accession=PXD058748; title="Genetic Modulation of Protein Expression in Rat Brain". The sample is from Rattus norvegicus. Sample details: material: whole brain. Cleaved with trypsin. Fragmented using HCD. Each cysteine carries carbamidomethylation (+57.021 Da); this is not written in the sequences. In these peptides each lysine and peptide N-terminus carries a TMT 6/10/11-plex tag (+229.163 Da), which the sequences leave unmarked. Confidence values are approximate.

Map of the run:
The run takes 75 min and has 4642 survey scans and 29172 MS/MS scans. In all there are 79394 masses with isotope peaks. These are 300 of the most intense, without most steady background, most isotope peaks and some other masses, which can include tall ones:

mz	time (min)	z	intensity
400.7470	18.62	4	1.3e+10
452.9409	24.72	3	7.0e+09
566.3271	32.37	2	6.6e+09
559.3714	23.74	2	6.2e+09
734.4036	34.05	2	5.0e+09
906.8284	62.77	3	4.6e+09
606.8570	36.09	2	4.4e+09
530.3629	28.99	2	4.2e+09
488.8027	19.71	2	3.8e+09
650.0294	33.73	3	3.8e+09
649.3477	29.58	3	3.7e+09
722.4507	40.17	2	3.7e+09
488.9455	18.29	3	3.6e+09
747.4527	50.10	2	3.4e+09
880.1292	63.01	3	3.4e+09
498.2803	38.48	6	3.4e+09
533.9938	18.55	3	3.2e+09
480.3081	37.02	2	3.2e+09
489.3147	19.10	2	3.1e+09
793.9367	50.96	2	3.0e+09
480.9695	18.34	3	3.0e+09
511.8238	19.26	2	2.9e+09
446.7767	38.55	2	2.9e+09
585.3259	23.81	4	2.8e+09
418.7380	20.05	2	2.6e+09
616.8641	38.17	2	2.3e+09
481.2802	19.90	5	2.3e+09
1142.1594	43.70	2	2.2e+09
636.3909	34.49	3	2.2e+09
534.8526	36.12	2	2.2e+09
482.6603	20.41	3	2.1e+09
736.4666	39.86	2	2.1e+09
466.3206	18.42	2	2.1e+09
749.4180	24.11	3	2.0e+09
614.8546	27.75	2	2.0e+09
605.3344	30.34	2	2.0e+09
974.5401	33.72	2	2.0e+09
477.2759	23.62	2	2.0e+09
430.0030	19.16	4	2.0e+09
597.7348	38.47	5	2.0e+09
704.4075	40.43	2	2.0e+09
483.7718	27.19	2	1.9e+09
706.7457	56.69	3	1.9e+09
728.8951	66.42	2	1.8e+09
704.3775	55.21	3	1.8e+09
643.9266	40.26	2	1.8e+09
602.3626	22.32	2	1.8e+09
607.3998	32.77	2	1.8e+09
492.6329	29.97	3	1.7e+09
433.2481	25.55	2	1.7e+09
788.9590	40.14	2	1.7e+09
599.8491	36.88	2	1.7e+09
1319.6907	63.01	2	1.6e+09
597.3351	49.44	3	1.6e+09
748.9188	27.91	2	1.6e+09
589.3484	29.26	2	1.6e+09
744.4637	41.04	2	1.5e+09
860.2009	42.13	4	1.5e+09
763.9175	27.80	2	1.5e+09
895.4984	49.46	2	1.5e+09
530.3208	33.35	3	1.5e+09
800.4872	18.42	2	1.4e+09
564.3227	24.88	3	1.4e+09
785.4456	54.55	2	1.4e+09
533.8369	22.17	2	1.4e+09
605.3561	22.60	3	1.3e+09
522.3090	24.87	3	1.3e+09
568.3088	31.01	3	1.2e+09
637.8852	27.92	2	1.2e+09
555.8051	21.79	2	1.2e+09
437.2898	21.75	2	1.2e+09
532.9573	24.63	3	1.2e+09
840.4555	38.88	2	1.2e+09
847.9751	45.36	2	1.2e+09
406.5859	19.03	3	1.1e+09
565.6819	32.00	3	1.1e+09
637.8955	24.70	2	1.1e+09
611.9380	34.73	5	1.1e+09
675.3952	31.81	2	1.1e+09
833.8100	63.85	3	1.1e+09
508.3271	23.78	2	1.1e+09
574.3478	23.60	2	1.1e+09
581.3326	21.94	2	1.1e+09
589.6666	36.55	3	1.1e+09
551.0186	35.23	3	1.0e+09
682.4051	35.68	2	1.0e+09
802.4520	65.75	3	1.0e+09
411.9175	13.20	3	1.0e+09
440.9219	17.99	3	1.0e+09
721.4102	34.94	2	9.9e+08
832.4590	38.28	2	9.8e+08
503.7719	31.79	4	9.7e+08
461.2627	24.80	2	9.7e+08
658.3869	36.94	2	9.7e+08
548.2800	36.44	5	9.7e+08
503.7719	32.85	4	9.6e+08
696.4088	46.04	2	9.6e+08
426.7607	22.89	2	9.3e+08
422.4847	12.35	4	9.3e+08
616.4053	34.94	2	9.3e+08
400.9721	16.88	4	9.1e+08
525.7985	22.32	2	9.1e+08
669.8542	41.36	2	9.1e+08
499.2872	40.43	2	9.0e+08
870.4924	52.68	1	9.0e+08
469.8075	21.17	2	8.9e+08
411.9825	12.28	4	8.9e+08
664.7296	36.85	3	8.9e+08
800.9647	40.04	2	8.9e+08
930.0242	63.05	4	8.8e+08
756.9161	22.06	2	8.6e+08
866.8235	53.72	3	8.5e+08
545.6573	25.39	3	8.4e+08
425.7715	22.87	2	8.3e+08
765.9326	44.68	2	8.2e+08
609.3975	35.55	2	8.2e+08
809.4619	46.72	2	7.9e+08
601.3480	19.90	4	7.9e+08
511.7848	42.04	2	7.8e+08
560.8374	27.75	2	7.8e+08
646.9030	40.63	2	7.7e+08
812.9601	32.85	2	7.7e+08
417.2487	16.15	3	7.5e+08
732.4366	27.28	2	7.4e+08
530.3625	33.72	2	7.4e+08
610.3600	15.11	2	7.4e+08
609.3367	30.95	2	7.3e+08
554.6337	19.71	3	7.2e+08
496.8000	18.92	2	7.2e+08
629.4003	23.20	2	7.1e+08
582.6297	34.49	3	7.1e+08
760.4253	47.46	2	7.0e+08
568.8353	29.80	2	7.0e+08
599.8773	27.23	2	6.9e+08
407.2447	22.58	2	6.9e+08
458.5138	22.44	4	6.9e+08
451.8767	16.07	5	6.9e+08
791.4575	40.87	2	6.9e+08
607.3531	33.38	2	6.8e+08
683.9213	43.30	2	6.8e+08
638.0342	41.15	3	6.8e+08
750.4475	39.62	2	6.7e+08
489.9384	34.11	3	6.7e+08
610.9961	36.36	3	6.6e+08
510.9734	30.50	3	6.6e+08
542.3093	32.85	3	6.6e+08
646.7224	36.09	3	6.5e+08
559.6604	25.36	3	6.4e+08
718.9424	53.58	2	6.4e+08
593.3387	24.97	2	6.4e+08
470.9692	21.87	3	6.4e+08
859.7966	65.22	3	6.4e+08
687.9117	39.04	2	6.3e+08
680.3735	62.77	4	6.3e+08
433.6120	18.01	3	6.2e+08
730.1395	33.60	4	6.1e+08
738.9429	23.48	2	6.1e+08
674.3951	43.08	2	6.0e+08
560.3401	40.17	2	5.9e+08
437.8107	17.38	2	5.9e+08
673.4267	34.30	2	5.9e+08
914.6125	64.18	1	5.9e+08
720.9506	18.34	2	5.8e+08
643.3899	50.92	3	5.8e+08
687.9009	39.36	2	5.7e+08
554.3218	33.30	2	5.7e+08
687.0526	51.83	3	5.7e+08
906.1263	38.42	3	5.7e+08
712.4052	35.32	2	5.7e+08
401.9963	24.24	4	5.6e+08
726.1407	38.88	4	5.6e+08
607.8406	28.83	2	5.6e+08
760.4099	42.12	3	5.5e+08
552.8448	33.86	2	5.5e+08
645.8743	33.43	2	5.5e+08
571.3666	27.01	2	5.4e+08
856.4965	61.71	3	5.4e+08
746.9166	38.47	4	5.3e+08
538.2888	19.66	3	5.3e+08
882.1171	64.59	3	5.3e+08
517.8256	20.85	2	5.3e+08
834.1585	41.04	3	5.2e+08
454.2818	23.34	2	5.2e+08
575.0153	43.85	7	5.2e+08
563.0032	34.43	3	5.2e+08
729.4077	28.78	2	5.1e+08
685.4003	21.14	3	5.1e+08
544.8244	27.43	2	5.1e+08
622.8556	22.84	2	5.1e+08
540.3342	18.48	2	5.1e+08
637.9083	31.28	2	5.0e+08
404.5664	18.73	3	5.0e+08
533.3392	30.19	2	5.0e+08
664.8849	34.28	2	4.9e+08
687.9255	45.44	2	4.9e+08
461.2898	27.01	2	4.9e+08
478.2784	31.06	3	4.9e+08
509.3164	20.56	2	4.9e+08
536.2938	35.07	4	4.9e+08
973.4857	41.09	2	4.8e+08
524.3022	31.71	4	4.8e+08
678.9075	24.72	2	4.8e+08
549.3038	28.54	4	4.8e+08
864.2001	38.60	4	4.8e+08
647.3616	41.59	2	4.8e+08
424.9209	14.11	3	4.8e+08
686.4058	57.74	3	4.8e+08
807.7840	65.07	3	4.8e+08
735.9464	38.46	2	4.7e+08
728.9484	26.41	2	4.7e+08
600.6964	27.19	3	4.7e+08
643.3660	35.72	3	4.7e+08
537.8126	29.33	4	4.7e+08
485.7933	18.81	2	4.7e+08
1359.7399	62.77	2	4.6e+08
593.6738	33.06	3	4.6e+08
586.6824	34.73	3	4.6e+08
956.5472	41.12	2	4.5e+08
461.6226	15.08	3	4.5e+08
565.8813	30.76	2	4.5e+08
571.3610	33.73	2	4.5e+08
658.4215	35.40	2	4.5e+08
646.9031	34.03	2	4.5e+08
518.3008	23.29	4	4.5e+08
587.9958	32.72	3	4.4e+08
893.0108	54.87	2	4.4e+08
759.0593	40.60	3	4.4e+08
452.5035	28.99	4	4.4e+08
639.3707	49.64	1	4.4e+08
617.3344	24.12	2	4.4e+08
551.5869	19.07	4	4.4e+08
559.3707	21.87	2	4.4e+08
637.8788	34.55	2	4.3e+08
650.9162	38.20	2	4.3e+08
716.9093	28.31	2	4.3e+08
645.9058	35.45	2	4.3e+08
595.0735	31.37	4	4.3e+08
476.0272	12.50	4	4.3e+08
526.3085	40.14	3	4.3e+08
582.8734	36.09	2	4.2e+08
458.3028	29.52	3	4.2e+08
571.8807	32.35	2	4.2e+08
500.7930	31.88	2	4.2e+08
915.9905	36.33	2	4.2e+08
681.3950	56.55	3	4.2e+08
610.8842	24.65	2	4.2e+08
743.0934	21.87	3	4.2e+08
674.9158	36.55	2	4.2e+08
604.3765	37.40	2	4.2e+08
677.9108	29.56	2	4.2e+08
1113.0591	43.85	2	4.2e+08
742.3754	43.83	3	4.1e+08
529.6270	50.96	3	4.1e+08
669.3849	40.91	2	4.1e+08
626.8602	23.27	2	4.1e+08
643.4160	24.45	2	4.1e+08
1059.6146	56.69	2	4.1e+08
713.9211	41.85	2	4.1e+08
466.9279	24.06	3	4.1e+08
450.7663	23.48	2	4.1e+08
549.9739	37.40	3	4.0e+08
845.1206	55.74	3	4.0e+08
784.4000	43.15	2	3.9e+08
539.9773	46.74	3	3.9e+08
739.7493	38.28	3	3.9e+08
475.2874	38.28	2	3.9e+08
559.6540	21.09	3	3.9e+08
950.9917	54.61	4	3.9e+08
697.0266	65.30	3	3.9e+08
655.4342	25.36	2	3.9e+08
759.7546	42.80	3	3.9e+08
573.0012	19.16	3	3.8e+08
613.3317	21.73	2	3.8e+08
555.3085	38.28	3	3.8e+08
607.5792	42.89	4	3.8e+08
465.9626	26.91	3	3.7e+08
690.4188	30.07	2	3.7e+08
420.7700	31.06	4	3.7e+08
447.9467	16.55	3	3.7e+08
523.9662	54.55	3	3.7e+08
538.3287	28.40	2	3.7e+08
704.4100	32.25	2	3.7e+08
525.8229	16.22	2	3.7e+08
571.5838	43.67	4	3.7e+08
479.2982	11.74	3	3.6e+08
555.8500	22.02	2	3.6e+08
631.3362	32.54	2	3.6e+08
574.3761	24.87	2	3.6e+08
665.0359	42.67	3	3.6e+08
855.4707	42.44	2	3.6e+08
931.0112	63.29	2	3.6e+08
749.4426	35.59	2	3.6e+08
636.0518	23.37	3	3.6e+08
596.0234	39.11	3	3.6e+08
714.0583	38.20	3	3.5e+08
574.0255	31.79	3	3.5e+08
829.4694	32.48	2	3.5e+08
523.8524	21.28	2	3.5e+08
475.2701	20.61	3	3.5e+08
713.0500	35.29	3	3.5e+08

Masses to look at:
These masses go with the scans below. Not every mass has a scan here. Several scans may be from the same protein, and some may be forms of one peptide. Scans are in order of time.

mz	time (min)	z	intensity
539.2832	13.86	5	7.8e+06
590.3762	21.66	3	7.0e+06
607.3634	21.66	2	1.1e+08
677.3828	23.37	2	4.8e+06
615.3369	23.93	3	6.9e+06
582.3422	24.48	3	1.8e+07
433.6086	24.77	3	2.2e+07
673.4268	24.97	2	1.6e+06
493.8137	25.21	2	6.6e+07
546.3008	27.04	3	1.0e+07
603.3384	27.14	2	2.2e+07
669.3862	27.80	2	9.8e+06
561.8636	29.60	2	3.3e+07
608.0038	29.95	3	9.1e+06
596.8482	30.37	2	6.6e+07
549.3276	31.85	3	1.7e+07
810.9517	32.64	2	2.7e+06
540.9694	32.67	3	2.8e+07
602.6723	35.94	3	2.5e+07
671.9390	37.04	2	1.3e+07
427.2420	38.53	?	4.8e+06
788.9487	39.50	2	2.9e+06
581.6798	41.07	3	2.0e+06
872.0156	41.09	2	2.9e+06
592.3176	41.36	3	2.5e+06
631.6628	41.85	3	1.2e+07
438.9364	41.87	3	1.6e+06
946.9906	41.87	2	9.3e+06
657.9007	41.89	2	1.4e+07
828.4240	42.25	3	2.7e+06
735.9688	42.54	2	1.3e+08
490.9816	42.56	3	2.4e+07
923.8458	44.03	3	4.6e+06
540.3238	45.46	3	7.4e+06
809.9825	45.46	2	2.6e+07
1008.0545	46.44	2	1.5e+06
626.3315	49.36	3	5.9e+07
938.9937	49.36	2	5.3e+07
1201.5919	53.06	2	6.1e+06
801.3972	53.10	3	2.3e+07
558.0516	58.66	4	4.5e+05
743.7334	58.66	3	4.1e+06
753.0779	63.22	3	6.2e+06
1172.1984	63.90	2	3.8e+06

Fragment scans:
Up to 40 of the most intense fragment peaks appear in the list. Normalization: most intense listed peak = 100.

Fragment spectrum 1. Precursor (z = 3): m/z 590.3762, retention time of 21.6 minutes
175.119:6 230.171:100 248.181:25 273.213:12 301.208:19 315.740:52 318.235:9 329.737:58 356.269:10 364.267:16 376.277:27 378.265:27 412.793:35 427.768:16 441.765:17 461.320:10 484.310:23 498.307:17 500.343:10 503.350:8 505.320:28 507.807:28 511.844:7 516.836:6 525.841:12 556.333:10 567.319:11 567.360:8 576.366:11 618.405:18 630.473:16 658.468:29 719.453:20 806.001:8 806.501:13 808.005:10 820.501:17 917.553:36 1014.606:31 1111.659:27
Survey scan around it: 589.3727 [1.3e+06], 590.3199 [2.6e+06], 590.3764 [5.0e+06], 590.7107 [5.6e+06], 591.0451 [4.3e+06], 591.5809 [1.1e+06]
Candidate: AKPPPTTLEK (secure)
Source protein: Zinc transporter ZIP12 (Slc39a12, A0ABK0LAK9)
Peak annotations:
230.171  tag ion
329.737  b(2)++
917.553  y(6)
1014.606  y(7)
658.468  b(2)
505.320  y(2)
507.807  y(7)++
378.265  b(3)++
376.277  y(1)
1111.659  y(8)
719.453  y(4)
301.208  b(1)
618.405  y(3)
820.501  y(5)
630.473  a(2)
525.841  b(6)++
273.213  a(1)
576.366  b(7)++
556.333  y(8)++
567.360  b(7)-H2O++
516.836  b(6)-H2O++

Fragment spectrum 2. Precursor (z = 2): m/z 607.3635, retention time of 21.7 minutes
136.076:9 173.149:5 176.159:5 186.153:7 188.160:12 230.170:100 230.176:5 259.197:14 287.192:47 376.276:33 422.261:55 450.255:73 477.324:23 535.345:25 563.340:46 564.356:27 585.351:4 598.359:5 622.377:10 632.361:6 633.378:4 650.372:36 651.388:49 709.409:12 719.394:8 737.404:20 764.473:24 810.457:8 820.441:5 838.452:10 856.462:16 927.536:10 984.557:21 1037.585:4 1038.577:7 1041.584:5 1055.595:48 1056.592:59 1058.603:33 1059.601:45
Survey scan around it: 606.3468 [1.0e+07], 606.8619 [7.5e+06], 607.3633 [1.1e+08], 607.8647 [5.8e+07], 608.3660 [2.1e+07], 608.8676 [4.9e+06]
Candidate: GYLSSTK (secure)
Source protein: Reticulon-3 (Rtn3, Q6RJR6)
Peak annotations:
230.170  tag ion
450.255  b(2)
422.261  a(2)
651.388  y(4)
287.192  b(1)
563.340  b(3)
650.372  b(4)
376.276  y(1)
564.356  y(3)
535.345  a(3)
764.473  y(5)
477.324  y(2)
737.404  b(5)
259.197  a(1)
709.409  a(5)
838.452  b(6)
927.536  y(6)
622.377  a(4)
136.076  Imm-Y
719.394  b(5)-H2O
810.457  a(6)
632.361  b(4)-H2O
598.359  precursor-H2O++
820.441  b(6)-H2O
633.378  y(4)-H2O

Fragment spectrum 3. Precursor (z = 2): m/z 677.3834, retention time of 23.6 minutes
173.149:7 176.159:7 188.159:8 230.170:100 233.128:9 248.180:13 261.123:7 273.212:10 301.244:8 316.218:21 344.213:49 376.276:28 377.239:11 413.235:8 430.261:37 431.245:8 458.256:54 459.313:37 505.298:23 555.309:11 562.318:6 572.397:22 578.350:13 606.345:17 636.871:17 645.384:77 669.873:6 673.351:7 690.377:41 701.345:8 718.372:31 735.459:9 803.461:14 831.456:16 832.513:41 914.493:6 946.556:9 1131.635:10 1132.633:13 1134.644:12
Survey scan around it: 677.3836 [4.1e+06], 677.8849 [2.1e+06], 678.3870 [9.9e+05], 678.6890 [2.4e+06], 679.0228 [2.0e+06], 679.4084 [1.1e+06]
Candidate: NNPYLM(ox)K (secure)
Source protein: Protein VAC14 homolog (Vac14, Q80W92)
Peak annotations:
230.170  tag ion
645.384  precursor-CH4SO++
458.256  b(2)
344.213  b(1)
832.513  y(5)-CH4SO
690.377  a(4)
459.313  y(2)-CH4SO
430.261  a(2)
718.372  b(4)
376.276  y(1)
505.298  y(2)-H2O
572.397  y(3)-CH4SO
316.218  a(1)
831.456  b(5)
803.461  a(5)
555.309  b(3)
946.556  y(6)-CH4SO
735.459  y(4)-CH4SO
701.345  b(4)-NH3
914.493  b(6)-CH4SO

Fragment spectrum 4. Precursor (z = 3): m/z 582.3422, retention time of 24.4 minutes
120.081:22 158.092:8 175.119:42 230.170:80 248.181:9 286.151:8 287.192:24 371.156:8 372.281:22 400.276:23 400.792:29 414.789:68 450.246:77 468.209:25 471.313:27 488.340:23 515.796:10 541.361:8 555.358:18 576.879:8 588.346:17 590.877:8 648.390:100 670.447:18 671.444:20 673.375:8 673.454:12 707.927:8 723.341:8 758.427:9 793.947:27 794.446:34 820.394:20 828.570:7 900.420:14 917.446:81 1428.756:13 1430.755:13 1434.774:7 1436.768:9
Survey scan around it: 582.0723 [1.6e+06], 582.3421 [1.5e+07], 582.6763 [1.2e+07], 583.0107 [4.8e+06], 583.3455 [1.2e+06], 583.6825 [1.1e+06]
Candidate: GIAKPPSADFQR (secure)
Source protein: Immunoglobulin-binding protein 1 (Igbp1, O08836)
Peak annotations:
648.390  b(9)++
917.446  y(8)
230.170  tag ion
450.246  y(3)
414.789  b(4)++
175.119  y(1)
471.313  b(3)
468.209  int PPSAD
287.192  b(1)
400.276  b(2)
120.081  Imm-F
372.281  a(2)
820.394  y(7)
555.358  b(7)++
900.420  y(8)-NH3
371.156  int PSAD
590.877  b(8)++
158.092  y(1)-NH3
286.151  y(2)-NH3
673.375  y(10)++
723.341  y(6)
828.570  b(4)

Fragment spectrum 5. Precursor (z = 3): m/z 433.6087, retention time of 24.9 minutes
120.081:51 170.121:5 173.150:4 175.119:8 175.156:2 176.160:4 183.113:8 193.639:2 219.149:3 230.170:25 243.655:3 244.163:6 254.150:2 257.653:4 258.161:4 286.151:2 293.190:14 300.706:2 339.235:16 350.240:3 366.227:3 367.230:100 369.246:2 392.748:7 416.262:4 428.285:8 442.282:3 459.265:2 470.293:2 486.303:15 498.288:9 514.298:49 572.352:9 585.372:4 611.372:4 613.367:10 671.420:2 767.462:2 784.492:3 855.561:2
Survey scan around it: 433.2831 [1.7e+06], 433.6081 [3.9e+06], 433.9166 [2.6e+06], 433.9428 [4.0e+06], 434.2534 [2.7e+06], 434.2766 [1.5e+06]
Candidate: RELVGVLQR (probable)
Source protein: Phospholysine phosphohistidine inorganic pyrophosphate phosphatase (Lhpp, Q5I0D5)
Peak annotations:
230.170  tag ion
498.288  b(2)-NH3
572.352  y(5)
175.119  y(1)
392.748  b(5)++
416.262  y(3)
611.372  b(3)-NH3
258.161  b(2)++
784.492  b(5)
442.282  b(6)++
671.420  y(6)
193.639  b(1)++
286.151  y(2)-NH3
767.462  b(5)-NH3

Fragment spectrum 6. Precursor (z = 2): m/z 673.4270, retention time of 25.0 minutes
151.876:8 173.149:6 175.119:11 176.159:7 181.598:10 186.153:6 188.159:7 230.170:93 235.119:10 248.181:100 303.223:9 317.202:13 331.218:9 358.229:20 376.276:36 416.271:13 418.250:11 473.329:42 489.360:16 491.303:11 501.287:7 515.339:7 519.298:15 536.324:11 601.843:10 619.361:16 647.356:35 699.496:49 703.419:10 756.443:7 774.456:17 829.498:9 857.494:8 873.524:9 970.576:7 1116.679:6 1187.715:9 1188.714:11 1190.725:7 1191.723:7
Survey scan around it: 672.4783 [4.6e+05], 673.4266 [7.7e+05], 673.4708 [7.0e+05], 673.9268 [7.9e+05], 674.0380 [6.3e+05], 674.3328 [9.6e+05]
Candidate: TSTQPLLK (secure)
Source protein: Solute carrier family 12 member 2 (Slc12a2, E9PTX9)
Peak annotations:
230.170  tag ion
699.496  y(4)
376.276  y(1)
647.356  b(4)
619.361  a(4)
489.360  y(2)
519.298  b(3)
418.250  b(2)
491.303  a(3)
303.223  a(1)
829.498  a(6)
331.218  b(1)
857.494  b(6)
501.287  b(3)-H2O
970.576  b(7)

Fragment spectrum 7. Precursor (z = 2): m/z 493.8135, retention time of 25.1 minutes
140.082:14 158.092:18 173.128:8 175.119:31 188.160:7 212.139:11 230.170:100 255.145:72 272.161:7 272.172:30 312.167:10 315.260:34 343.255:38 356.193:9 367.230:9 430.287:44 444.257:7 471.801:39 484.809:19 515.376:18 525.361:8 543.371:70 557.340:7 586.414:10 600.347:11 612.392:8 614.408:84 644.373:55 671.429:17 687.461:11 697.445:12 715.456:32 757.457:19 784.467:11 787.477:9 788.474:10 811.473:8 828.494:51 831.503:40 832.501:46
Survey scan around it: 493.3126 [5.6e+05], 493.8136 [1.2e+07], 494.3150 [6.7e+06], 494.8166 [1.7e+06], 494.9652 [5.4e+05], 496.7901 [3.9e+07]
Candidate: ISLATPR (secure)
Source protein: Neurobeachin (Nbea, A0A8I6AP41)
Peak annotations:
230.170  tag ion
614.408  b(4)
255.145  y(2)-NH3
543.371  b(3)
644.373  y(6)
430.287  b(2)
343.255  b(1)
315.260  a(1)
715.456  b(5)
175.119  y(1)
272.172  y(2)
484.809  precursor-H2O++
515.376  a(3)
158.092  y(1)-NH3
697.445  b(5)-H2O
687.461  a(5)
586.414  a(4)
356.193  y(3)-NH3
525.361  b(3)-H2O
272.161  int SLA
444.257  y(4)
557.340  y(5)

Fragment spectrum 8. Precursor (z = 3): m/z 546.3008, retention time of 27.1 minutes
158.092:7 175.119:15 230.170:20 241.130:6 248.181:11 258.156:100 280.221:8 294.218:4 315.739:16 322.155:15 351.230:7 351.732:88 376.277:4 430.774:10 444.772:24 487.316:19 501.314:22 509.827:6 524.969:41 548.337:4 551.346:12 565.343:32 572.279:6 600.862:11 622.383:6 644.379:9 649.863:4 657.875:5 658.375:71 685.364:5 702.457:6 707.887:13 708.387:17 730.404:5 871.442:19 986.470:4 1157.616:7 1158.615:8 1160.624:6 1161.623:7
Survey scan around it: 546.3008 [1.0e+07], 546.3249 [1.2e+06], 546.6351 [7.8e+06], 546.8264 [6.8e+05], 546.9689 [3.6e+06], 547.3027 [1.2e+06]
Candidate: KDWLQADM(ox)R (secure)
Source protein: Solute carrier family 12 member 2 (Slc12a2, E9PTX9)
Peak annotations:
258.156  y(2)-CH4SO
351.732  b(2)++
658.375  b(7)++
524.969  precursor-CH4SO+++
565.343  b(5)++
444.772  b(3)++
501.314  b(4)++
230.170  tag ion
871.442  y(7)-CH4SO
175.119  y(1)
322.155  y(2)
600.862  b(6)++
158.092  y(1)-NH3
702.457  b(2)
572.279  y(5)-CH4SO
685.364  y(6)-CH4SO
649.863  b(7)-NH3++
294.218  b(1)++
986.470  y(8)-CH4SO

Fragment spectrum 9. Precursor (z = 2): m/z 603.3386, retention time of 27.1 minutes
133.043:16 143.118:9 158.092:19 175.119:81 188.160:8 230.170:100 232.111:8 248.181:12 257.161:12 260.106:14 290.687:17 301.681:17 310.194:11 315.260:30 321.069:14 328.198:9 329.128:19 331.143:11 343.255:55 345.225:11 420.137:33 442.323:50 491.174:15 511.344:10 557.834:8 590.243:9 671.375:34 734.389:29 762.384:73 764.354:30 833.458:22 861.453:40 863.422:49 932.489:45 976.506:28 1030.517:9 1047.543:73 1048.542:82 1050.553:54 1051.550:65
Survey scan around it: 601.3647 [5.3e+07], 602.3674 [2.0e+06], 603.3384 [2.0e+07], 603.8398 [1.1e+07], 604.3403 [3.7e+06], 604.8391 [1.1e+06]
Candidate: LVCCVAVR (secure)
Source protein: Neurobeachin (Nbea, A0A8I6AP41)
Peak annotations:
230.170  tag ion
175.119  y(1)
762.384  b(4)
343.255  b(1)
442.323  b(2)
863.422  y(7)
932.489  b(6)
861.453  b(5)
420.137  int VCC
764.354  y(6)
315.260  a(1)
734.389  a(4)
833.458  a(5)
158.092  y(1)-NH3
133.043  Imm-C(cam)
491.174  int CCVA
321.069  int CC
260.106  int VC
257.161  y(2)-NH3
345.225  y(3)
331.143  int CVA
328.198  y(3)-NH3
232.111  int VC-CO

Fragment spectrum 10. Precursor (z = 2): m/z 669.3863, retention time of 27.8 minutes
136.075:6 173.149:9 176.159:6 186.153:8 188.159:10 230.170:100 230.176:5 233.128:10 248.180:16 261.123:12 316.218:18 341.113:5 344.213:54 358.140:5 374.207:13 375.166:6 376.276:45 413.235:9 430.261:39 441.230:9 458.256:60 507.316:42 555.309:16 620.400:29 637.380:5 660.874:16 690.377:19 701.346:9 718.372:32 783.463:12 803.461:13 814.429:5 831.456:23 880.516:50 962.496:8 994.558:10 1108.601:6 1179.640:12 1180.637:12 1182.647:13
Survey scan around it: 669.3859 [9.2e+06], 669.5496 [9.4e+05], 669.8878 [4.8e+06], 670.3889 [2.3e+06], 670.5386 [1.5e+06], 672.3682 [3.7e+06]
Against scan 3, this peptide measures about 15.99 Da lighter. The peaks in common include scan 3's b(1), b(2), b(3), b(4), b(5) and y(1).
Candidate: NNPYLMK (secure)
Source protein: Protein VAC14 homolog (Vac14, Q80W92)
Peak annotations:
230.170  tag ion
458.256  b(2)
344.213  b(1)
880.516  y(5)
376.276  y(1)
507.316  y(2)
430.261  a(2)
718.372  b(4)
620.400  y(3)
831.456  b(5)
690.377  a(4)
316.218  a(1)
555.309  b(3)
660.874  precursor-NH3++
803.461  a(5)
374.207  int PYL
783.463  y(4)
261.123  int PY
994.558  y(6)
233.128  int PY-CO
441.230  b(2)-NH3
701.346  b(4)-NH3
962.496  b(6)
375.166  int NPY
136.075  Imm-Y
814.429  b(5)-NH3

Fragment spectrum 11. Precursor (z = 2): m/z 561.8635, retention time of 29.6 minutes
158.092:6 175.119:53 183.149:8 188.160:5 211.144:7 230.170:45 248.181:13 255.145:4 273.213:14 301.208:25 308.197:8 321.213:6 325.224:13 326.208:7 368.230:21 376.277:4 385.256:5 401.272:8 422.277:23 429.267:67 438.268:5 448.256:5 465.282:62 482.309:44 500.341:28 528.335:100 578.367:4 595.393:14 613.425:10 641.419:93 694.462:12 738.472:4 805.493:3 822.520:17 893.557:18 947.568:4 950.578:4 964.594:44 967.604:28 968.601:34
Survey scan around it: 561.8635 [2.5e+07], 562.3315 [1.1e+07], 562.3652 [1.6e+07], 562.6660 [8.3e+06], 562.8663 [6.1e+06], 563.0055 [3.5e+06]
Candidate: AQVLPPLR (secure)
Source protein: Chaperone Ric-8A (Ric8a, Q80ZG1)
Peak annotations:
528.335  b(3)
641.419  b(4)
429.267  b(2)
465.282  y(4)-NH3
175.119  y(1)
230.170  tag ion
482.309  y(4)
500.341  a(3)
301.208  b(1)
368.230  y(3)-NH3
822.520  y(7)
273.213  a(1)
595.393  y(5)
694.462  y(6)
613.425  a(4)
308.197  int LPP
401.272  a(2)
183.149  int LP-CO
211.144  int LP
158.092  y(1)-NH3
385.256  y(3)
738.472  b(5)
578.367  y(5)-NH3
805.493  y(7)-NH3

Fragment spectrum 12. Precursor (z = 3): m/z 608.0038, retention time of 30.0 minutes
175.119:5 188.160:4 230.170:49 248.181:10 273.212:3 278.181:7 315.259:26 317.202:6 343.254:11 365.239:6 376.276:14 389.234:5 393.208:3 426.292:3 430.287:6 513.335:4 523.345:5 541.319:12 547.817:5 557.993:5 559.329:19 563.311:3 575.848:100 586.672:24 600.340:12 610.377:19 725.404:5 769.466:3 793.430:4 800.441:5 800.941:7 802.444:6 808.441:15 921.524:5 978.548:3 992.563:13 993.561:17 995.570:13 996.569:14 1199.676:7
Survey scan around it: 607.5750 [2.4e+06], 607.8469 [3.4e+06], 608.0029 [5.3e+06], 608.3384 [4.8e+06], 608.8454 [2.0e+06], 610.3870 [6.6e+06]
Candidate: SLEPLM(ox)EMNKR (favoured); or SLEPLMEM(ox)NKR (outside chance)
Source protein: Disks large homolog 2 (Dlg2, Q63622)
Peak annotations (best match):
230.170  tag ion
586.672  precursor-CH4SO+++
559.329  b(3)
541.319  b(3)-H2O
1199.676  y(8)-CH4SO
430.287  b(2)
317.202  b(1)
175.119  y(1)
389.234  y(4)++
769.466  b(5)

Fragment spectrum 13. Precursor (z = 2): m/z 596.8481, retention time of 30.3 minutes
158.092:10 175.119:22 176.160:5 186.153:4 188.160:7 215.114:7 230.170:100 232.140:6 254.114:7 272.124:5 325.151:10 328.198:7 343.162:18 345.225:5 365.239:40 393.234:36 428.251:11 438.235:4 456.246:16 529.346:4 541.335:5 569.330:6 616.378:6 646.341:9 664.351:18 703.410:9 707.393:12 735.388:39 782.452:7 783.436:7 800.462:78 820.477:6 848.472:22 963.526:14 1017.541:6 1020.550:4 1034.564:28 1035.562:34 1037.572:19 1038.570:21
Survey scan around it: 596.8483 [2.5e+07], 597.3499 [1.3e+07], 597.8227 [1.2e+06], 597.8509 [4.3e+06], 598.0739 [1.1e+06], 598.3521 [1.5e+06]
Candidate: YPSSALLGR (secure)
Source protein: Reticulon-3 (Rtn3, Q6RJR6)
Peak annotations:
230.170  tag ion
800.462  y(8)
365.239  a(1)
735.388  b(5)
393.234  b(1)
175.119  y(1)
848.472  b(6)
343.162  int PSSA
664.351  b(4)
456.246  int PSSAL
707.393  a(5)
158.092  y(1)-NH3
703.410  y(7)
646.341  b(4)-H2O
215.114  y(2)-NH3
254.114  int PSS-H2O
783.436  y(8)-NH3
782.452  y(8)-H2O
328.198  y(3)-NH3
820.477  a(6)
569.330  int PSSALL
616.378  y(6)
232.140  y(2)
345.225  y(3)
272.124  int PSS
529.346  y(5)

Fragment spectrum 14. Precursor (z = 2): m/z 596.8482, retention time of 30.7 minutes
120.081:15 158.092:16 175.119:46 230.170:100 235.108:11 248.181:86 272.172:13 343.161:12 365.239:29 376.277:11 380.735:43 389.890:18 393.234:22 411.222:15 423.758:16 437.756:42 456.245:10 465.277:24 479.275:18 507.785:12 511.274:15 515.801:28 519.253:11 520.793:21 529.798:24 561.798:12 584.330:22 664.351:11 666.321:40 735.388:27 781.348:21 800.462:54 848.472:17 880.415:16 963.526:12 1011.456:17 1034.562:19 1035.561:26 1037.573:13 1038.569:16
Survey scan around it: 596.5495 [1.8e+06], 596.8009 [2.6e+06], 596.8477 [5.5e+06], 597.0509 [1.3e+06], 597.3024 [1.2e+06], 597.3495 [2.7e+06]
The same precursor as scan 13 and at about the same time. The peaks in common include that scan's b(1), b(4), b(5), b(6), y(1) and y(8).
Candidate: YPSSALLGR (secure)
Source protein: Reticulon-3 (Rtn3, Q6RJR6)
Peak annotations:
230.170  tag ion
800.462  y(8)
175.119  y(1)
365.239  a(1)
735.388  b(5)
393.234  b(1)
848.472  b(6)
158.092  y(1)-NH3
343.161  int PSSA
664.351  b(4)
456.245  int PSSAL

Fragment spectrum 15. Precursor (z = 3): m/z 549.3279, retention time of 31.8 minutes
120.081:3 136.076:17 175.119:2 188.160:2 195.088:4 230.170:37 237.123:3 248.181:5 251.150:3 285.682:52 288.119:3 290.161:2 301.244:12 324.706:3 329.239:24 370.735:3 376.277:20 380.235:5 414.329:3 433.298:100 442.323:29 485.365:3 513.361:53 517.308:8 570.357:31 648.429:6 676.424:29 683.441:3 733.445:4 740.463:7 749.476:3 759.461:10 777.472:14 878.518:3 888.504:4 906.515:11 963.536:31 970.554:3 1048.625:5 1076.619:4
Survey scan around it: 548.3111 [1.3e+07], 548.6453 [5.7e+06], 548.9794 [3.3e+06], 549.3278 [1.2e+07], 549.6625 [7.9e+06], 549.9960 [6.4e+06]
Candidate: VLAYTEGLHGK (secure)
Source protein: Neurobeachin (Nbea, A0A8I6AP41)
Peak annotations:
433.298  y(2)
513.361  b(3)
285.682  y(3)++
230.170  tag ion
963.536  b(7)
570.357  y(3)
676.424  b(4)
442.323  b(2)
329.239  b(1)
376.277  y(1)
136.076  Imm-Y
777.472  b(5)
301.244  a(1)
906.515  b(6)
759.461  b(5)-H2O
740.463  y(5)
648.429  a(4)
1048.625  a(8)
1076.619  b(8)
195.088  int HG
888.504  b(6)-H2O
485.365  a(3)
370.735  y(5)++
414.329  a(2)
288.119  int TEG
970.554  y(7)
749.476  a(5)
878.518  a(6)
683.441  y(4)
251.150  int LH

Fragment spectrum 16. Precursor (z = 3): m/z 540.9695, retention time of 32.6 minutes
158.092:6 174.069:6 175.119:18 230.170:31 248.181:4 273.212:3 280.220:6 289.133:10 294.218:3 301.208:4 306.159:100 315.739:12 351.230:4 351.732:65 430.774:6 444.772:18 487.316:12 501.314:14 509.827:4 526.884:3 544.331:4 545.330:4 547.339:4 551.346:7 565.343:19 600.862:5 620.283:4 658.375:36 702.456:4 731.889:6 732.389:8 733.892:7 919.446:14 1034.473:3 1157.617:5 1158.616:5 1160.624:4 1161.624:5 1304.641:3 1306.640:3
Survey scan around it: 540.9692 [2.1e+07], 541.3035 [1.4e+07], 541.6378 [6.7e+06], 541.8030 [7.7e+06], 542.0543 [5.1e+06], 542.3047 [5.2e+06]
Against scan 8, this peptide measures about 15.99 Da lighter. Recurring here: scan 8's b(2), b(2)++, b(3)++, b(4)++, b(5)++, b(6)++, b(7)++ and y(1). Shifted by that mass: that scan's y(2) to 306.159.
Candidate: KDWLQADMR (secure)
Source protein: Solute carrier family 12 member 2 (Slc12a2, E9PTX9)
Peak annotations:
306.159  y(2)
351.732  b(2)++
658.375  b(7)++
230.170  tag ion
565.343  b(5)++
175.119  y(1)
444.772  b(3)++
919.446  y(7)
501.314  b(4)++
289.133  y(2)-NH3
158.092  y(1)-NH3
600.862  b(6)++
702.456  b(2)
620.283  y(5)
1034.473  y(8)
294.218  b(1)++

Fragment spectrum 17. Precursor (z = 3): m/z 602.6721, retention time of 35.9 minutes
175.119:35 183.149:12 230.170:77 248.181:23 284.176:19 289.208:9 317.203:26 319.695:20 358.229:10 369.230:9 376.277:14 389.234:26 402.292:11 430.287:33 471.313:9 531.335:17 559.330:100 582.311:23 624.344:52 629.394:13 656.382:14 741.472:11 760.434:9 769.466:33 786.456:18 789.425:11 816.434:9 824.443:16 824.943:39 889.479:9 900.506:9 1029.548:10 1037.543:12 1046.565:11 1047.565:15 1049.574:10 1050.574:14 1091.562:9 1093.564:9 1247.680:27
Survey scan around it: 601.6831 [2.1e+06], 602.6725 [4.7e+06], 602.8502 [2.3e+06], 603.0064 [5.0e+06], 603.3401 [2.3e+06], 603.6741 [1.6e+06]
Candidate: SLEPLMEMNKR (secure)
Source protein: Disks large homolog 2 (Dlg2, Q63622)
Peak annotations:
559.330  b(3)
230.170  tag ion
624.344  y(8)++
175.119  y(1)
769.466  b(5)
430.287  b(2)
1247.680  y(8)
317.203  b(1)
389.234  y(4)++
531.335  a(3)
656.382  b(4)
629.394  y(3)-NH3
1037.543  y(6)
402.292  a(2)
741.472  a(5)
1029.548  b(7)
760.434  y(4)-NH3
889.479  y(5)-NH3
289.208  a(1)
900.506  b(6)

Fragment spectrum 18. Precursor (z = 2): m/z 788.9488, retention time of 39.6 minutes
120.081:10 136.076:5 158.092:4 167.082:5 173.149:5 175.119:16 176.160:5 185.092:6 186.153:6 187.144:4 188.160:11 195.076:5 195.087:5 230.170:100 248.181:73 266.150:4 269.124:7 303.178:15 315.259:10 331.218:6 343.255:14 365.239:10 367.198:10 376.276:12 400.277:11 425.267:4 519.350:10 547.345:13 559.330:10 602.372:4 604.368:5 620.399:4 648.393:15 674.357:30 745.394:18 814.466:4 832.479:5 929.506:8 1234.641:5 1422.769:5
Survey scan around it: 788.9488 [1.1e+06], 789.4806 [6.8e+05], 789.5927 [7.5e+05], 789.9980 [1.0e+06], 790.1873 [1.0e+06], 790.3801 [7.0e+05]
Candidate: LGFTPSVTIEQR (secure)
Source protein: Transformation/transcription domain-associated protein (Trrap, A0ABK0M266)
Peak annotations:
230.170  tag ion
175.119  y(1)
303.178  y(2)
648.393  b(4)
343.255  b(1)
547.345  b(3)
400.277  b(2)
315.259  a(1)
120.081  Imm-F
519.350  a(3)
929.506  y(8)
832.479  b(6)
1234.641  y(11)
620.399  a(4)
158.092  y(1)-NH3
814.466  b(6)-H2O

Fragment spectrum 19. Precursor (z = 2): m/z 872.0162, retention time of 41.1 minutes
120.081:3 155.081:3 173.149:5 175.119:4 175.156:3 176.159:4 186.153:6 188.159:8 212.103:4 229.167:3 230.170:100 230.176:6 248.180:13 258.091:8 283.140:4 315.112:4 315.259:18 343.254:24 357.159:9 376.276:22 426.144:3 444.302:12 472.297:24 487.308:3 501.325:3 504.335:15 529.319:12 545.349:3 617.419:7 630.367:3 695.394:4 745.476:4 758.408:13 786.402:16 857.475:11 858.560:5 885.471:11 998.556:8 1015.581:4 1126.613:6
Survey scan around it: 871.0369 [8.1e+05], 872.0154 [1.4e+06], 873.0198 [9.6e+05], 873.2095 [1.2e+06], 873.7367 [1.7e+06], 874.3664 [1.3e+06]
Candidate: LEGPCVLQIQK (secure)
Source protein: Tudor domain-containing protein 3 (Tdrd3, A0A8I6A6B7)
Peak annotations:
230.170  tag ion
472.297  b(2)
343.254  b(1)
376.276  y(1)
315.259  a(1)
786.402  b(5)
504.335  y(2)
758.408  a(5)
444.302  a(2)
529.319  b(3)
857.475  a(6)
885.471  b(6)
357.159  int PCV
998.556  b(7)
258.091  int PC
617.419  y(3)
1126.613  b(8)
858.560  y(5)
315.112  int GPC
745.476  y(4)
487.308  y(2)-NH3
155.081  int GP
501.325  a(3)

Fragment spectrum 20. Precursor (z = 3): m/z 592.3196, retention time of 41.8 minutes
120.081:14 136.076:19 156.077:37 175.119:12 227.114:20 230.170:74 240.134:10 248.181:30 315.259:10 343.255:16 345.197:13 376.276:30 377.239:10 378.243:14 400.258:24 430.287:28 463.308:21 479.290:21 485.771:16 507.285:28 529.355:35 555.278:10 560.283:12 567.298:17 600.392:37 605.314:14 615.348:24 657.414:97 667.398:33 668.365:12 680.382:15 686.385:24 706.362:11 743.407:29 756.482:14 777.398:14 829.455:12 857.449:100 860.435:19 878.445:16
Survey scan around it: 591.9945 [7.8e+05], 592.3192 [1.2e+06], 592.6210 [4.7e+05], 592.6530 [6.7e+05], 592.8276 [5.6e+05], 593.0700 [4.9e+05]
Candidate: DPYTATMVGFSK (secure)
Source protein: TBC1 domain family, member 15 (Tbc1d15, F7EZ89)
Peak annotations:
230.170  tag ion
667.398  y(4)
376.276  y(1)
463.308  y(2)
136.076  Imm-Y
860.435  b(6)-H2O
878.445  b(6)
120.081  Imm-F
605.314  b(3)
777.398  b(5)
345.197  b(1)
706.362  b(4)

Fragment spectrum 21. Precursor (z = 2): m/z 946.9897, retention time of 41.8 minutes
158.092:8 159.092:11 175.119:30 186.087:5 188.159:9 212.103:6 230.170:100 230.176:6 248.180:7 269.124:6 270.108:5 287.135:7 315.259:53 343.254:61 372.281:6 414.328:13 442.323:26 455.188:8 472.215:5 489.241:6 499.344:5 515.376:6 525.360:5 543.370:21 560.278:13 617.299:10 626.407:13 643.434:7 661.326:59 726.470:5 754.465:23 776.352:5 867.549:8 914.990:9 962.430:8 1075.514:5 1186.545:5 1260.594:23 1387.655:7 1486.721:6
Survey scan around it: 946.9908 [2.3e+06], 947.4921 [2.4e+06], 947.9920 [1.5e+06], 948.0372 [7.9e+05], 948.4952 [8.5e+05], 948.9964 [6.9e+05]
Candidate: LVTM(ox)QIWDTAGQER (secure)
Source protein: Ras-related protein Rab-7a (Rab7a, P09527)
Peak annotations:
230.170  tag ion
343.254  b(1)
661.326  y(6)
315.259  a(1)
175.119  y(1)
442.323  b(2)
754.465  b(5)-CH4SO
543.370  b(3)
626.407  b(4)-CH4SO
414.328  a(2)
560.278  y(5)
159.092  Imm-W
914.990  precursor-CH4SO++
158.092  y(1)-NH3
867.549  b(6)-CH4SO
962.430  y(8)
287.135  y(2)-NH3
1387.655  y(12)-CH4SO
1486.721  y(13)-CH4SO
489.241  y(4)
515.376  a(3)
776.352  y(7)
186.087  int GQ
1186.545  y(10)-NH3
472.215  y(4)-NH3
1075.514  y(9)
525.360  b(3)-H2O

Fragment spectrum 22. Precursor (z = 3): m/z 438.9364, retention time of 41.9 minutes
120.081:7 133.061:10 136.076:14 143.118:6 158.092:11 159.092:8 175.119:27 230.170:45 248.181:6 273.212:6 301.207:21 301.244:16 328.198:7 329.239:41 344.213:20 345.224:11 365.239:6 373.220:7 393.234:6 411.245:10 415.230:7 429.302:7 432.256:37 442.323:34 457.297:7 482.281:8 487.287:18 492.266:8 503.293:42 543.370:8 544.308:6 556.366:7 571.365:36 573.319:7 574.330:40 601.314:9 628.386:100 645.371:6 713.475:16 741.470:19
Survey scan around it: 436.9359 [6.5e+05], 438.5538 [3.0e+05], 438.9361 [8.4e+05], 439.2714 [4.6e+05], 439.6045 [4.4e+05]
Candidate: VLEGLAASGLR (secure)
Source protein: tRNA (guanine(26)-N(2))-dimethyltransferase (Trmt1, A0A140UHW6)
Peak annotations:
628.386  b(4)
230.170  tag ion
503.293  y(5)
329.239  b(1)
574.330  y(6)
432.256  y(4)
571.365  b(3)
442.323  b(2)
175.119  y(1)
344.213  y(7)++
741.470  b(5)
301.244  a(1)
713.475  a(5)
158.092  y(1)-NH3
345.224  y(3)
543.370  a(3)
415.230  y(4)-NH3
328.198  y(3)-NH3

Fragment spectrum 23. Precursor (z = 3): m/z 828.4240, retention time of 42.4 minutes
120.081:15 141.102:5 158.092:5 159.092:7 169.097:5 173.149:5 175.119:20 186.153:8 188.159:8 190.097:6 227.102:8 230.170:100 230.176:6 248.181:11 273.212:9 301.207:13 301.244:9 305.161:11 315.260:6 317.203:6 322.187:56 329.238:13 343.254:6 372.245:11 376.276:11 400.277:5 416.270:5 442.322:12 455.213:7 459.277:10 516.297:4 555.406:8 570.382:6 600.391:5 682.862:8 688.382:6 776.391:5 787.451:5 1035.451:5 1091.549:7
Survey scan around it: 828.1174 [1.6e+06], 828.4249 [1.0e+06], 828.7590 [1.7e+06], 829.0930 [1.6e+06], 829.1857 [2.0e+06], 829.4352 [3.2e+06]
Candidate: AASMGCNNKPAFPELDFR (probable)
Source protein: Nucleotidyltransferase MB21D2 (Mb21d2, D4ACS3)
Peak annotations:
230.170  tag ion
322.187  y(2)
175.119  y(1)
120.081  Imm-F
301.207  b(1)
372.245  b(2)
305.161  y(2)-NH3
459.277  b(3)
273.212  a(1)
455.213  int PELD
1091.549  y(9)
776.391  y(6)
158.092  y(1)-NH3
1035.451  b(8)

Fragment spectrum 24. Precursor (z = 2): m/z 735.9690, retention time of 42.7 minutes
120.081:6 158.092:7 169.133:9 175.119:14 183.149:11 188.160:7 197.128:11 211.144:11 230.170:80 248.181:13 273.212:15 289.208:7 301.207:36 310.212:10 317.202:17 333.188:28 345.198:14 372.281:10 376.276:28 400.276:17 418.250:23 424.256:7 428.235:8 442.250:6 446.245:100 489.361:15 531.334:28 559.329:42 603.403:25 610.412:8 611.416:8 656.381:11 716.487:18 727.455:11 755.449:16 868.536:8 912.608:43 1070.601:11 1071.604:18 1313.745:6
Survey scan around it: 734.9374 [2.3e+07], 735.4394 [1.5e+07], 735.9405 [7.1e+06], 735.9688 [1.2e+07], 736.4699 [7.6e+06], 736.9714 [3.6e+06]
Candidate: SEIPVINLK (secure)
Source protein: Reticulon-3 (Rtn3, Q6RJR6)
Peak annotations:
446.245  b(2)
230.170  tag ion
912.608  y(6)
559.329  b(3)
376.276  y(1)
531.334  a(3)
603.403  y(3)
418.250  a(2)
716.487  y(4)
317.202  b(1)
755.449  b(5)
489.361  y(2)
211.144  int IP
656.381  b(4)
727.455  precursor-NH3++
183.149  int IP-CO
197.128  int PV
310.212  int IPV
169.133  int PV-CO
868.536  b(6)
428.235  b(2)-H2O
289.208  a(1)
424.256  int PVIN

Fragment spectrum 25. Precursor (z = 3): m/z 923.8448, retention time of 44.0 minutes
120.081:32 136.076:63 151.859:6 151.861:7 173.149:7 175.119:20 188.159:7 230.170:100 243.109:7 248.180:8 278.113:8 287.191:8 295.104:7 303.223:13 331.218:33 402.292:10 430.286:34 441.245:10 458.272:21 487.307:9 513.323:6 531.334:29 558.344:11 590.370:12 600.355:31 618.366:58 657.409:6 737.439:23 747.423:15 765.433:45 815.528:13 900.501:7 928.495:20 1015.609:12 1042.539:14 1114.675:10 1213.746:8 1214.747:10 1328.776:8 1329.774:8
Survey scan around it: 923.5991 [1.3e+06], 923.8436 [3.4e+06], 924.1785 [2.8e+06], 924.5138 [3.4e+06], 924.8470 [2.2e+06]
Candidate: TVTSFYNQSAIDVVAEKPSVR (secure)
Source protein: Branched-chain alpha-ketoacid dehydrogenase kinase (Bckdk, Q00972)
Peak annotations:
230.170  tag ion
136.076  Imm-Y
618.366  b(4)
765.433  b(5)
430.286  b(2)
331.218  b(1)
120.081  Imm-F
600.355  b(4)-H2O
531.334  b(3)
737.439  a(5)
458.272  y(4)
175.119  y(1)
928.495  b(6)
747.423  b(5)-H2O
1042.539  b(7)
303.223  a(1)
815.528  y(5)
590.370  a(4)
1015.609  y(7)
558.344  int AEK
441.245  y(4)-NH3
1214.747  y(9) M+1
1114.675  y(8)
402.292  a(2)
487.307  int EK
278.113  int YN
1329.774  y(10) M+1
1213.746  y(9)
1328.776  y(10)
900.501  a(6)
243.109  int NQ
513.323  b(3)-H2O
657.409  int VAEK

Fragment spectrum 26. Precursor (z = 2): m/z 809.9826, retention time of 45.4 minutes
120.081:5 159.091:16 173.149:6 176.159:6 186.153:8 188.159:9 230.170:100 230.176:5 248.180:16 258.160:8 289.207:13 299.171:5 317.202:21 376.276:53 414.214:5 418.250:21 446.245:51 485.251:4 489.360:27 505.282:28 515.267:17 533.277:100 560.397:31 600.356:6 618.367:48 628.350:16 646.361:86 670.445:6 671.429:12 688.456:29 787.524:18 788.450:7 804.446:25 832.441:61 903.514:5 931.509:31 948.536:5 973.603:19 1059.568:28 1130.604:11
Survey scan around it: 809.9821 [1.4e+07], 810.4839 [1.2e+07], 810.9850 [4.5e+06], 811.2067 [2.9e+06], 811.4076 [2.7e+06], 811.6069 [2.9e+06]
Candidate: SESIWVQALK (secure)
Source protein: Neurobeachin (Nbea, A0A8I6AP41)
Peak annotations:
230.170  tag ion
533.277  b(3)
646.361  b(4)
832.441  b(5)
376.276  y(1)
446.245  b(2)
618.367  a(4)
560.397  y(3)
931.509  b(6)
688.456  y(4)
505.282  a(3)
1059.568  b(7)
489.360  y(2)
804.446  a(5)
317.202  b(1)
418.250  a(2)
973.603  y(6)
787.524  y(5)
515.267  b(3)-H2O
628.350  b(4)-H2O
159.091  Imm-W
289.207  a(1)
671.429  y(4)-NH3
1130.604  b(8)
670.445  y(4)-H2O
414.214  int WVQ
299.171  int VQA
903.514  a(6)
485.251  int WVQA

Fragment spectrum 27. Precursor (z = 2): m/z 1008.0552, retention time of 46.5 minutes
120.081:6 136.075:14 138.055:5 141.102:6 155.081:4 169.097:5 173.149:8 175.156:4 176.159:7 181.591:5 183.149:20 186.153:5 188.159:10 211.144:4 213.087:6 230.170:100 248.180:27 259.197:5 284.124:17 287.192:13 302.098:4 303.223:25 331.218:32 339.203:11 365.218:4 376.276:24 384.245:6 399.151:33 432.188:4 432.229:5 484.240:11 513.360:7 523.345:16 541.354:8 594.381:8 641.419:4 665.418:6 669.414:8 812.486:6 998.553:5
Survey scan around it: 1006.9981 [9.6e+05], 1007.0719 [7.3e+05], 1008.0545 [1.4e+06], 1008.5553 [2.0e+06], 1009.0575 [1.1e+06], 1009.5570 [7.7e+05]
Candidate: TPIQAGGYGEFAAFK (secure)
Source protein: non-specific serine/threonine protein kinase (Braf, A0ABK0LDY4)
Peak annotations:
230.170  tag ion
331.218  b(1)
303.223  a(1)
376.276  y(1)
523.345  y(2)
136.075  Imm-Y
339.203  int PIQ
669.414  b(4)
541.354  b(3)
594.381  y(3)
513.360  a(3)
120.081  Imm-F
812.486  y(5)
665.418  y(4)
998.553  y(7)
641.419  a(4)

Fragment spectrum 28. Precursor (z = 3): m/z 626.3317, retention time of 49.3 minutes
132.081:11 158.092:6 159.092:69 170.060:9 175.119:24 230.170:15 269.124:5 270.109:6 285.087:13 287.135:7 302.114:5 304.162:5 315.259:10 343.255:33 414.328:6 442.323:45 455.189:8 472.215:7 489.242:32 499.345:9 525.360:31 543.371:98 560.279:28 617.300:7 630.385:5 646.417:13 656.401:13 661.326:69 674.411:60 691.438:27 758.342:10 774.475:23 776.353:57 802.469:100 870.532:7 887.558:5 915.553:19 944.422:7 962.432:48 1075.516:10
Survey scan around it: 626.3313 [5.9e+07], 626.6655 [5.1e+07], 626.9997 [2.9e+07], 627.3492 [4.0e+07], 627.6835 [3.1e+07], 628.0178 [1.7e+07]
Compared with scan 21, the neutral mass is about 15.99 Da lighter. The peaks in common include scan 21's b(3), y(1), y(4), y(5), y(6), y(7), y(8) and y(9).
Candidate: LVTMQIWDTAGQER (secure)
Source protein: Ras-related protein Rab-7a (Rab7a, P09527)
Peak annotations:
802.469  b(5)
543.371  b(3)
661.326  y(6)
159.092  Imm-W
674.411  b(4)
776.353  y(7)
962.432  y(8)
442.323  b(2)
343.255  b(1)
489.242  y(4)
525.360  b(3)-H2O
560.279  y(5)
175.119  y(1)
774.475  a(5)
915.553  b(6)
230.170  tag ion
656.401  b(4)-H2O
646.417  a(4)
315.259  a(1)
1075.516  y(9)
758.342  y(7)-H2O
944.422  y(8)-H2O
472.215  y(4)-NH3
287.135  y(2)-NH3
414.328  a(2)
158.092  y(1)-NH3
302.114  int WD
304.162  y(2)
887.558  a(6)

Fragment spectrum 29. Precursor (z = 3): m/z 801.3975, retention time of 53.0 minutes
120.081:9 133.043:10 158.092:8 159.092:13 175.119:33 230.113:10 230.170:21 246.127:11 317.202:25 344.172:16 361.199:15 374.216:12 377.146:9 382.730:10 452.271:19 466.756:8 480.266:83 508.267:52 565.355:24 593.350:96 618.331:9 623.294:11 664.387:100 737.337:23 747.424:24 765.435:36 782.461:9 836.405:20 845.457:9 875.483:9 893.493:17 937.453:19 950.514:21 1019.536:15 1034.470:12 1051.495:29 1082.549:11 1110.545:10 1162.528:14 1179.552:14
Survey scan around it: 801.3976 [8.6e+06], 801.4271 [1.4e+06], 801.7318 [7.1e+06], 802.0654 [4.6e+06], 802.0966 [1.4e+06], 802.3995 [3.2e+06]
Candidate: SYIATQGCLQNTVNDFWR (secure)
Source protein: Tyrosine-protein phosphatase non-receptor type 11 (Ptpn11, P41499)
Peak annotations:
664.387  b(4)
593.350  b(3)
480.266  b(2)
508.267  y(3)
765.435  b(5)
175.119  y(1)
1051.495  y(8)
317.202  b(1)
747.424  b(5)-H2O
565.355  a(3)
737.337  y(5)
230.170  tag ion
950.514  b(7)
836.405  y(6)
452.271  a(2)
937.453  y(7)
893.493  b(6)
344.172  y(2)-NH3
361.199  y(2)
1162.528  y(9)-NH3
1179.552  y(9)
159.092  Imm-W
1034.470  y(8)-NH3
1082.549  a(8)
246.127  y(3)-NH3++
623.294  y(4)
1110.545  b(8)
133.043  Imm-C(cam)
230.113  int TQ
875.483  b(6)-H2O
120.081  Imm-F
377.146  int NDF
158.092  y(1)-NH3

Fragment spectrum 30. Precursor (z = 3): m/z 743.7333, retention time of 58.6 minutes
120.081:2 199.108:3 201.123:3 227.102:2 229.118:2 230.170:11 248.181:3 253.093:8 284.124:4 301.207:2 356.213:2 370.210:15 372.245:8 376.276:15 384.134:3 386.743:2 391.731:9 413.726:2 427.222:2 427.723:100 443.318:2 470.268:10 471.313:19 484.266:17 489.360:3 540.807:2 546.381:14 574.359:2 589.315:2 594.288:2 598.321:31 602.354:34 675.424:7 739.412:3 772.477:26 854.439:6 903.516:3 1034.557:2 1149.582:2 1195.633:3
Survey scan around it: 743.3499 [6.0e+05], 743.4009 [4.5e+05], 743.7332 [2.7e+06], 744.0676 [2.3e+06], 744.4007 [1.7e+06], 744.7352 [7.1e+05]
Candidate: AAVMHDILDMMPEGIK (secure)
Source protein: Pre-mRNA-processing-splicing factor 8 (Prpf8, G3V6H2)
Peak annotations:
427.723  b(6)++
602.354  b(4)
598.321  b(9)++
772.477  y(5)
471.313  b(3)
484.266  b(7)++
370.210  b(5)++
376.276  y(1)
546.381  y(3)
230.170  tag ion
253.093  int HD
372.245  b(2)
675.424  y(4)
854.439  b(6)
284.124  int PEG
489.360  y(2)
903.516  y(6)
199.108  int PE-CO
201.123  int DI-CO
384.134  int MHD
1195.633  b(9)
739.412  b(5)
443.318  a(3)
227.102  int PE
540.807  b(8)++
301.207  b(1)
1034.557  y(7)
1149.582  y(8)
589.315  b(9)-H2O++
386.743  y(5)++
574.359  a(4)
229.118  int DI

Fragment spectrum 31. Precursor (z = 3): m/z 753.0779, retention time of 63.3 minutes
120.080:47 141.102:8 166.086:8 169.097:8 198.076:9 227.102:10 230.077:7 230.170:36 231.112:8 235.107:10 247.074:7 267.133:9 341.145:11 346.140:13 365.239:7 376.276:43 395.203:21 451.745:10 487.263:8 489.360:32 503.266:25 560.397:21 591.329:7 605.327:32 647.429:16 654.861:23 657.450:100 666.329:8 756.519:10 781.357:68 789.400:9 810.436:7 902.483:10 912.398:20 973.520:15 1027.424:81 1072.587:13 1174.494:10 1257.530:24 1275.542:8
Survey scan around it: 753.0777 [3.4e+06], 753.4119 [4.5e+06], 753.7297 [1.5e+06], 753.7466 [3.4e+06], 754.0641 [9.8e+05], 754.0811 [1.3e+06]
Candidate: GTDYDMDFTLLVPALK (secure)
Source protein: Nucleotidyltransferase MB21D2 (Mb21d2, D4ACS3)
Peak annotations:
657.450  y(4)
1027.424  b(7)
781.357  b(5)
120.080  Imm-F
376.276  y(1)
230.170  tag ion
489.360  y(2)
503.266  b(3)
1257.530  b(9)-H2O
560.397  y(3)
912.398  b(6)
756.519  y(5)
1174.494  b(8)
169.097  int PA
1275.542  b(9)
666.329  b(4)
141.102  int PA-CO
247.074  int DM

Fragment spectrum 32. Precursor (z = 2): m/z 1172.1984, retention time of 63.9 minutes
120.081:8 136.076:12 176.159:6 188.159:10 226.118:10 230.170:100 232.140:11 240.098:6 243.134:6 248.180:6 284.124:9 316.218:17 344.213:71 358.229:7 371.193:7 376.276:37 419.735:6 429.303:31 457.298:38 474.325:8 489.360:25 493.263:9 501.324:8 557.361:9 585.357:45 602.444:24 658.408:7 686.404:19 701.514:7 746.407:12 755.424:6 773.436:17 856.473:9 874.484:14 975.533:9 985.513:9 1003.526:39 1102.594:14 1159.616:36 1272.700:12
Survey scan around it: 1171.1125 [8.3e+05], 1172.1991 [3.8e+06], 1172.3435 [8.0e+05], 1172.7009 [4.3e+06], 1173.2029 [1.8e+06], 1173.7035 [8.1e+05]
Candidate: NLQTSTEVGLIEQVLLK (secure)
Source protein: Neurobeachin (Nbea, A0A8I6AP41)
Peak annotations:
230.170  tag ion
344.213  b(1)
585.357  b(3)
1003.526  b(7)
457.298  b(2)
376.276  y(1)
1159.616  b(9)
429.303  a(2)
489.360  y(2)
602.444  y(3)
686.404  b(4)
773.436  b(5)
316.218  a(1)
874.484  b(6)
1102.594  b(8)
1272.700  b(10)
975.533  a(7)
985.513  b(7)-H2O
856.473  b(6)-H2O
557.361  a(3)
701.514  y(4)
658.408  a(4)
371.193  int IEQ
755.424  b(5)-H2O
243.134  int IE

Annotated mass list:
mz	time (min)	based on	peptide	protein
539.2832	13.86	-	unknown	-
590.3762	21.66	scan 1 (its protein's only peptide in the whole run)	AKPPPTTLEK	Slc39a12 (rests on one peptide)
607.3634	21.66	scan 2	GYLSSTK	Rtn3
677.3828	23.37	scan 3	NNPYLM(ox)K	Vac14
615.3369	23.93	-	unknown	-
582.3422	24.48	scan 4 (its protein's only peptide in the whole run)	GIAKPPSADFQR	Igbp1 (rests on one peptide)
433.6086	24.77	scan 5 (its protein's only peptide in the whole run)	RELVGVLQR	Lhpp (rests on one peptide)
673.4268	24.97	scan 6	TSTQPLLK	Slc12a2
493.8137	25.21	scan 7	ISLATPR	Nbea
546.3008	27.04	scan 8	KDWLQADM(ox)R	Slc12a2
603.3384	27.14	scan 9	LVCCVAVR	Nbea
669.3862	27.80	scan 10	NNPYLMK	Vac14
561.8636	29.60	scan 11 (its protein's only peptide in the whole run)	AQVLPPLR	Ric8a (rests on one peptide)
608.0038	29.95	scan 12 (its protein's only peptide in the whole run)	SLEPLM(ox)EMNKR (site uncertain)	Dlg2 (rests on one peptide)
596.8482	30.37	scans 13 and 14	YPSSALLGR	Rtn3
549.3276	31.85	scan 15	VLAYTEGLHGK	Nbea
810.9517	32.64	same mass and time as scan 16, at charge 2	KDWLQADMR	Slc12a2
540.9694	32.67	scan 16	KDWLQADMR	Slc12a2
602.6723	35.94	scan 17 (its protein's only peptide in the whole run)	SLEPLMEMNKR	Dlg2 (rests on one peptide)
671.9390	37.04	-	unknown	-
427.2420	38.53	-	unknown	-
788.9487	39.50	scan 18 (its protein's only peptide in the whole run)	LGFTPSVTIEQR	Trrap (rests on one peptide)
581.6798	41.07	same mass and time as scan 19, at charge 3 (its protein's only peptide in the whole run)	LEGPCVLQIQK	Tdrd3 (rests on one peptide)
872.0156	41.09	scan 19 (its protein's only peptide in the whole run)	LEGPCVLQIQK	Tdrd3 (rests on one peptide)
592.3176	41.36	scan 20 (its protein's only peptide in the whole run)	DPYTATMVGFSK	Tbc1d15 (rests on one peptide)
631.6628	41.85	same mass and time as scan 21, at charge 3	LVTM(ox)QIWDTAGQER	Rab7a
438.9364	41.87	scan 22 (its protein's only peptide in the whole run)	VLEGLAASGLR	Trmt1 (rests on one peptide)
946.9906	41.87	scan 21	LVTM(ox)QIWDTAGQER	Rab7a
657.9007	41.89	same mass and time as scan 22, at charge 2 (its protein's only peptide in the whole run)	VLEGLAASGLR	Trmt1 (rests on one peptide)
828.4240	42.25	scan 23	AASMGCNNKPAFPELDFR	Mb21d2
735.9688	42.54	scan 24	SEIPVINLK	Rtn3
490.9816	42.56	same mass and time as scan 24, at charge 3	SEIPVINLK	Rtn3
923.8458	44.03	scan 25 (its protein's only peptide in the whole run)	TVTSFYNQSAIDVVAEKPSVR	Bckdk (rests on one peptide)
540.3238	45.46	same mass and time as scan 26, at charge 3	SESIWVQALK	Nbea
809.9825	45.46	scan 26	SESIWVQALK	Nbea
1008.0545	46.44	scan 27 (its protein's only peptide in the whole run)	TPIQAGGYGEFAAFK	Braf (rests on one peptide)
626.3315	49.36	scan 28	LVTMQIWDTAGQER	Rab7a
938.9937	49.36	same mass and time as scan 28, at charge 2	LVTMQIWDTAGQER	Rab7a
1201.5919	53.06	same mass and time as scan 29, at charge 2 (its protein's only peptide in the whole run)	SYIATQGCLQNTVNDFWR	Ptpn11 (rests on one peptide)
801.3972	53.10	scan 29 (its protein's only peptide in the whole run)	SYIATQGCLQNTVNDFWR	Ptpn11 (rests on one peptide)
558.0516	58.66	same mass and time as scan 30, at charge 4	AAVMHDILDMMPEGIK	Prpf8
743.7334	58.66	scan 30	AAVMHDILDMMPEGIK	Prpf8
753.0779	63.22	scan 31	GTDYDMDFTLLVPALK	Mb21d2
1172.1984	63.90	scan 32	NLQTSTEVGLIEQVLLK	Nbea

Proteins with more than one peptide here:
- Scans 2, 13, 14 and 24: 3 peptides of Reticulon-3 (Rtn3, Q6RJR6). These scans cover residues 271-279, 337-345 and 382-388 of its 940 residues.
- Scans 6, 8 and 16: 2 peptides of Solute carrier family 12 member 2 (Slc12a2, E9PTX9). These scans cover residues 881-889 and 975-982 of its 1203 residues.
- Scans 7, 9, 15, 26 and 32: 5 peptides of Neurobeachin (Nbea, A0A8I6AP41). These scans cover residues 142-158, 750-759, 1463-1470, 2185-2195 and 2260-2266 of its 2956 residues.
- Scans 23 and 31: 2 peptides of Nucleotidyltransferase MB21D2 (Mb21d2, D4ACS3). These scans cover residues 11-28 and 111-126 of its 491 residues.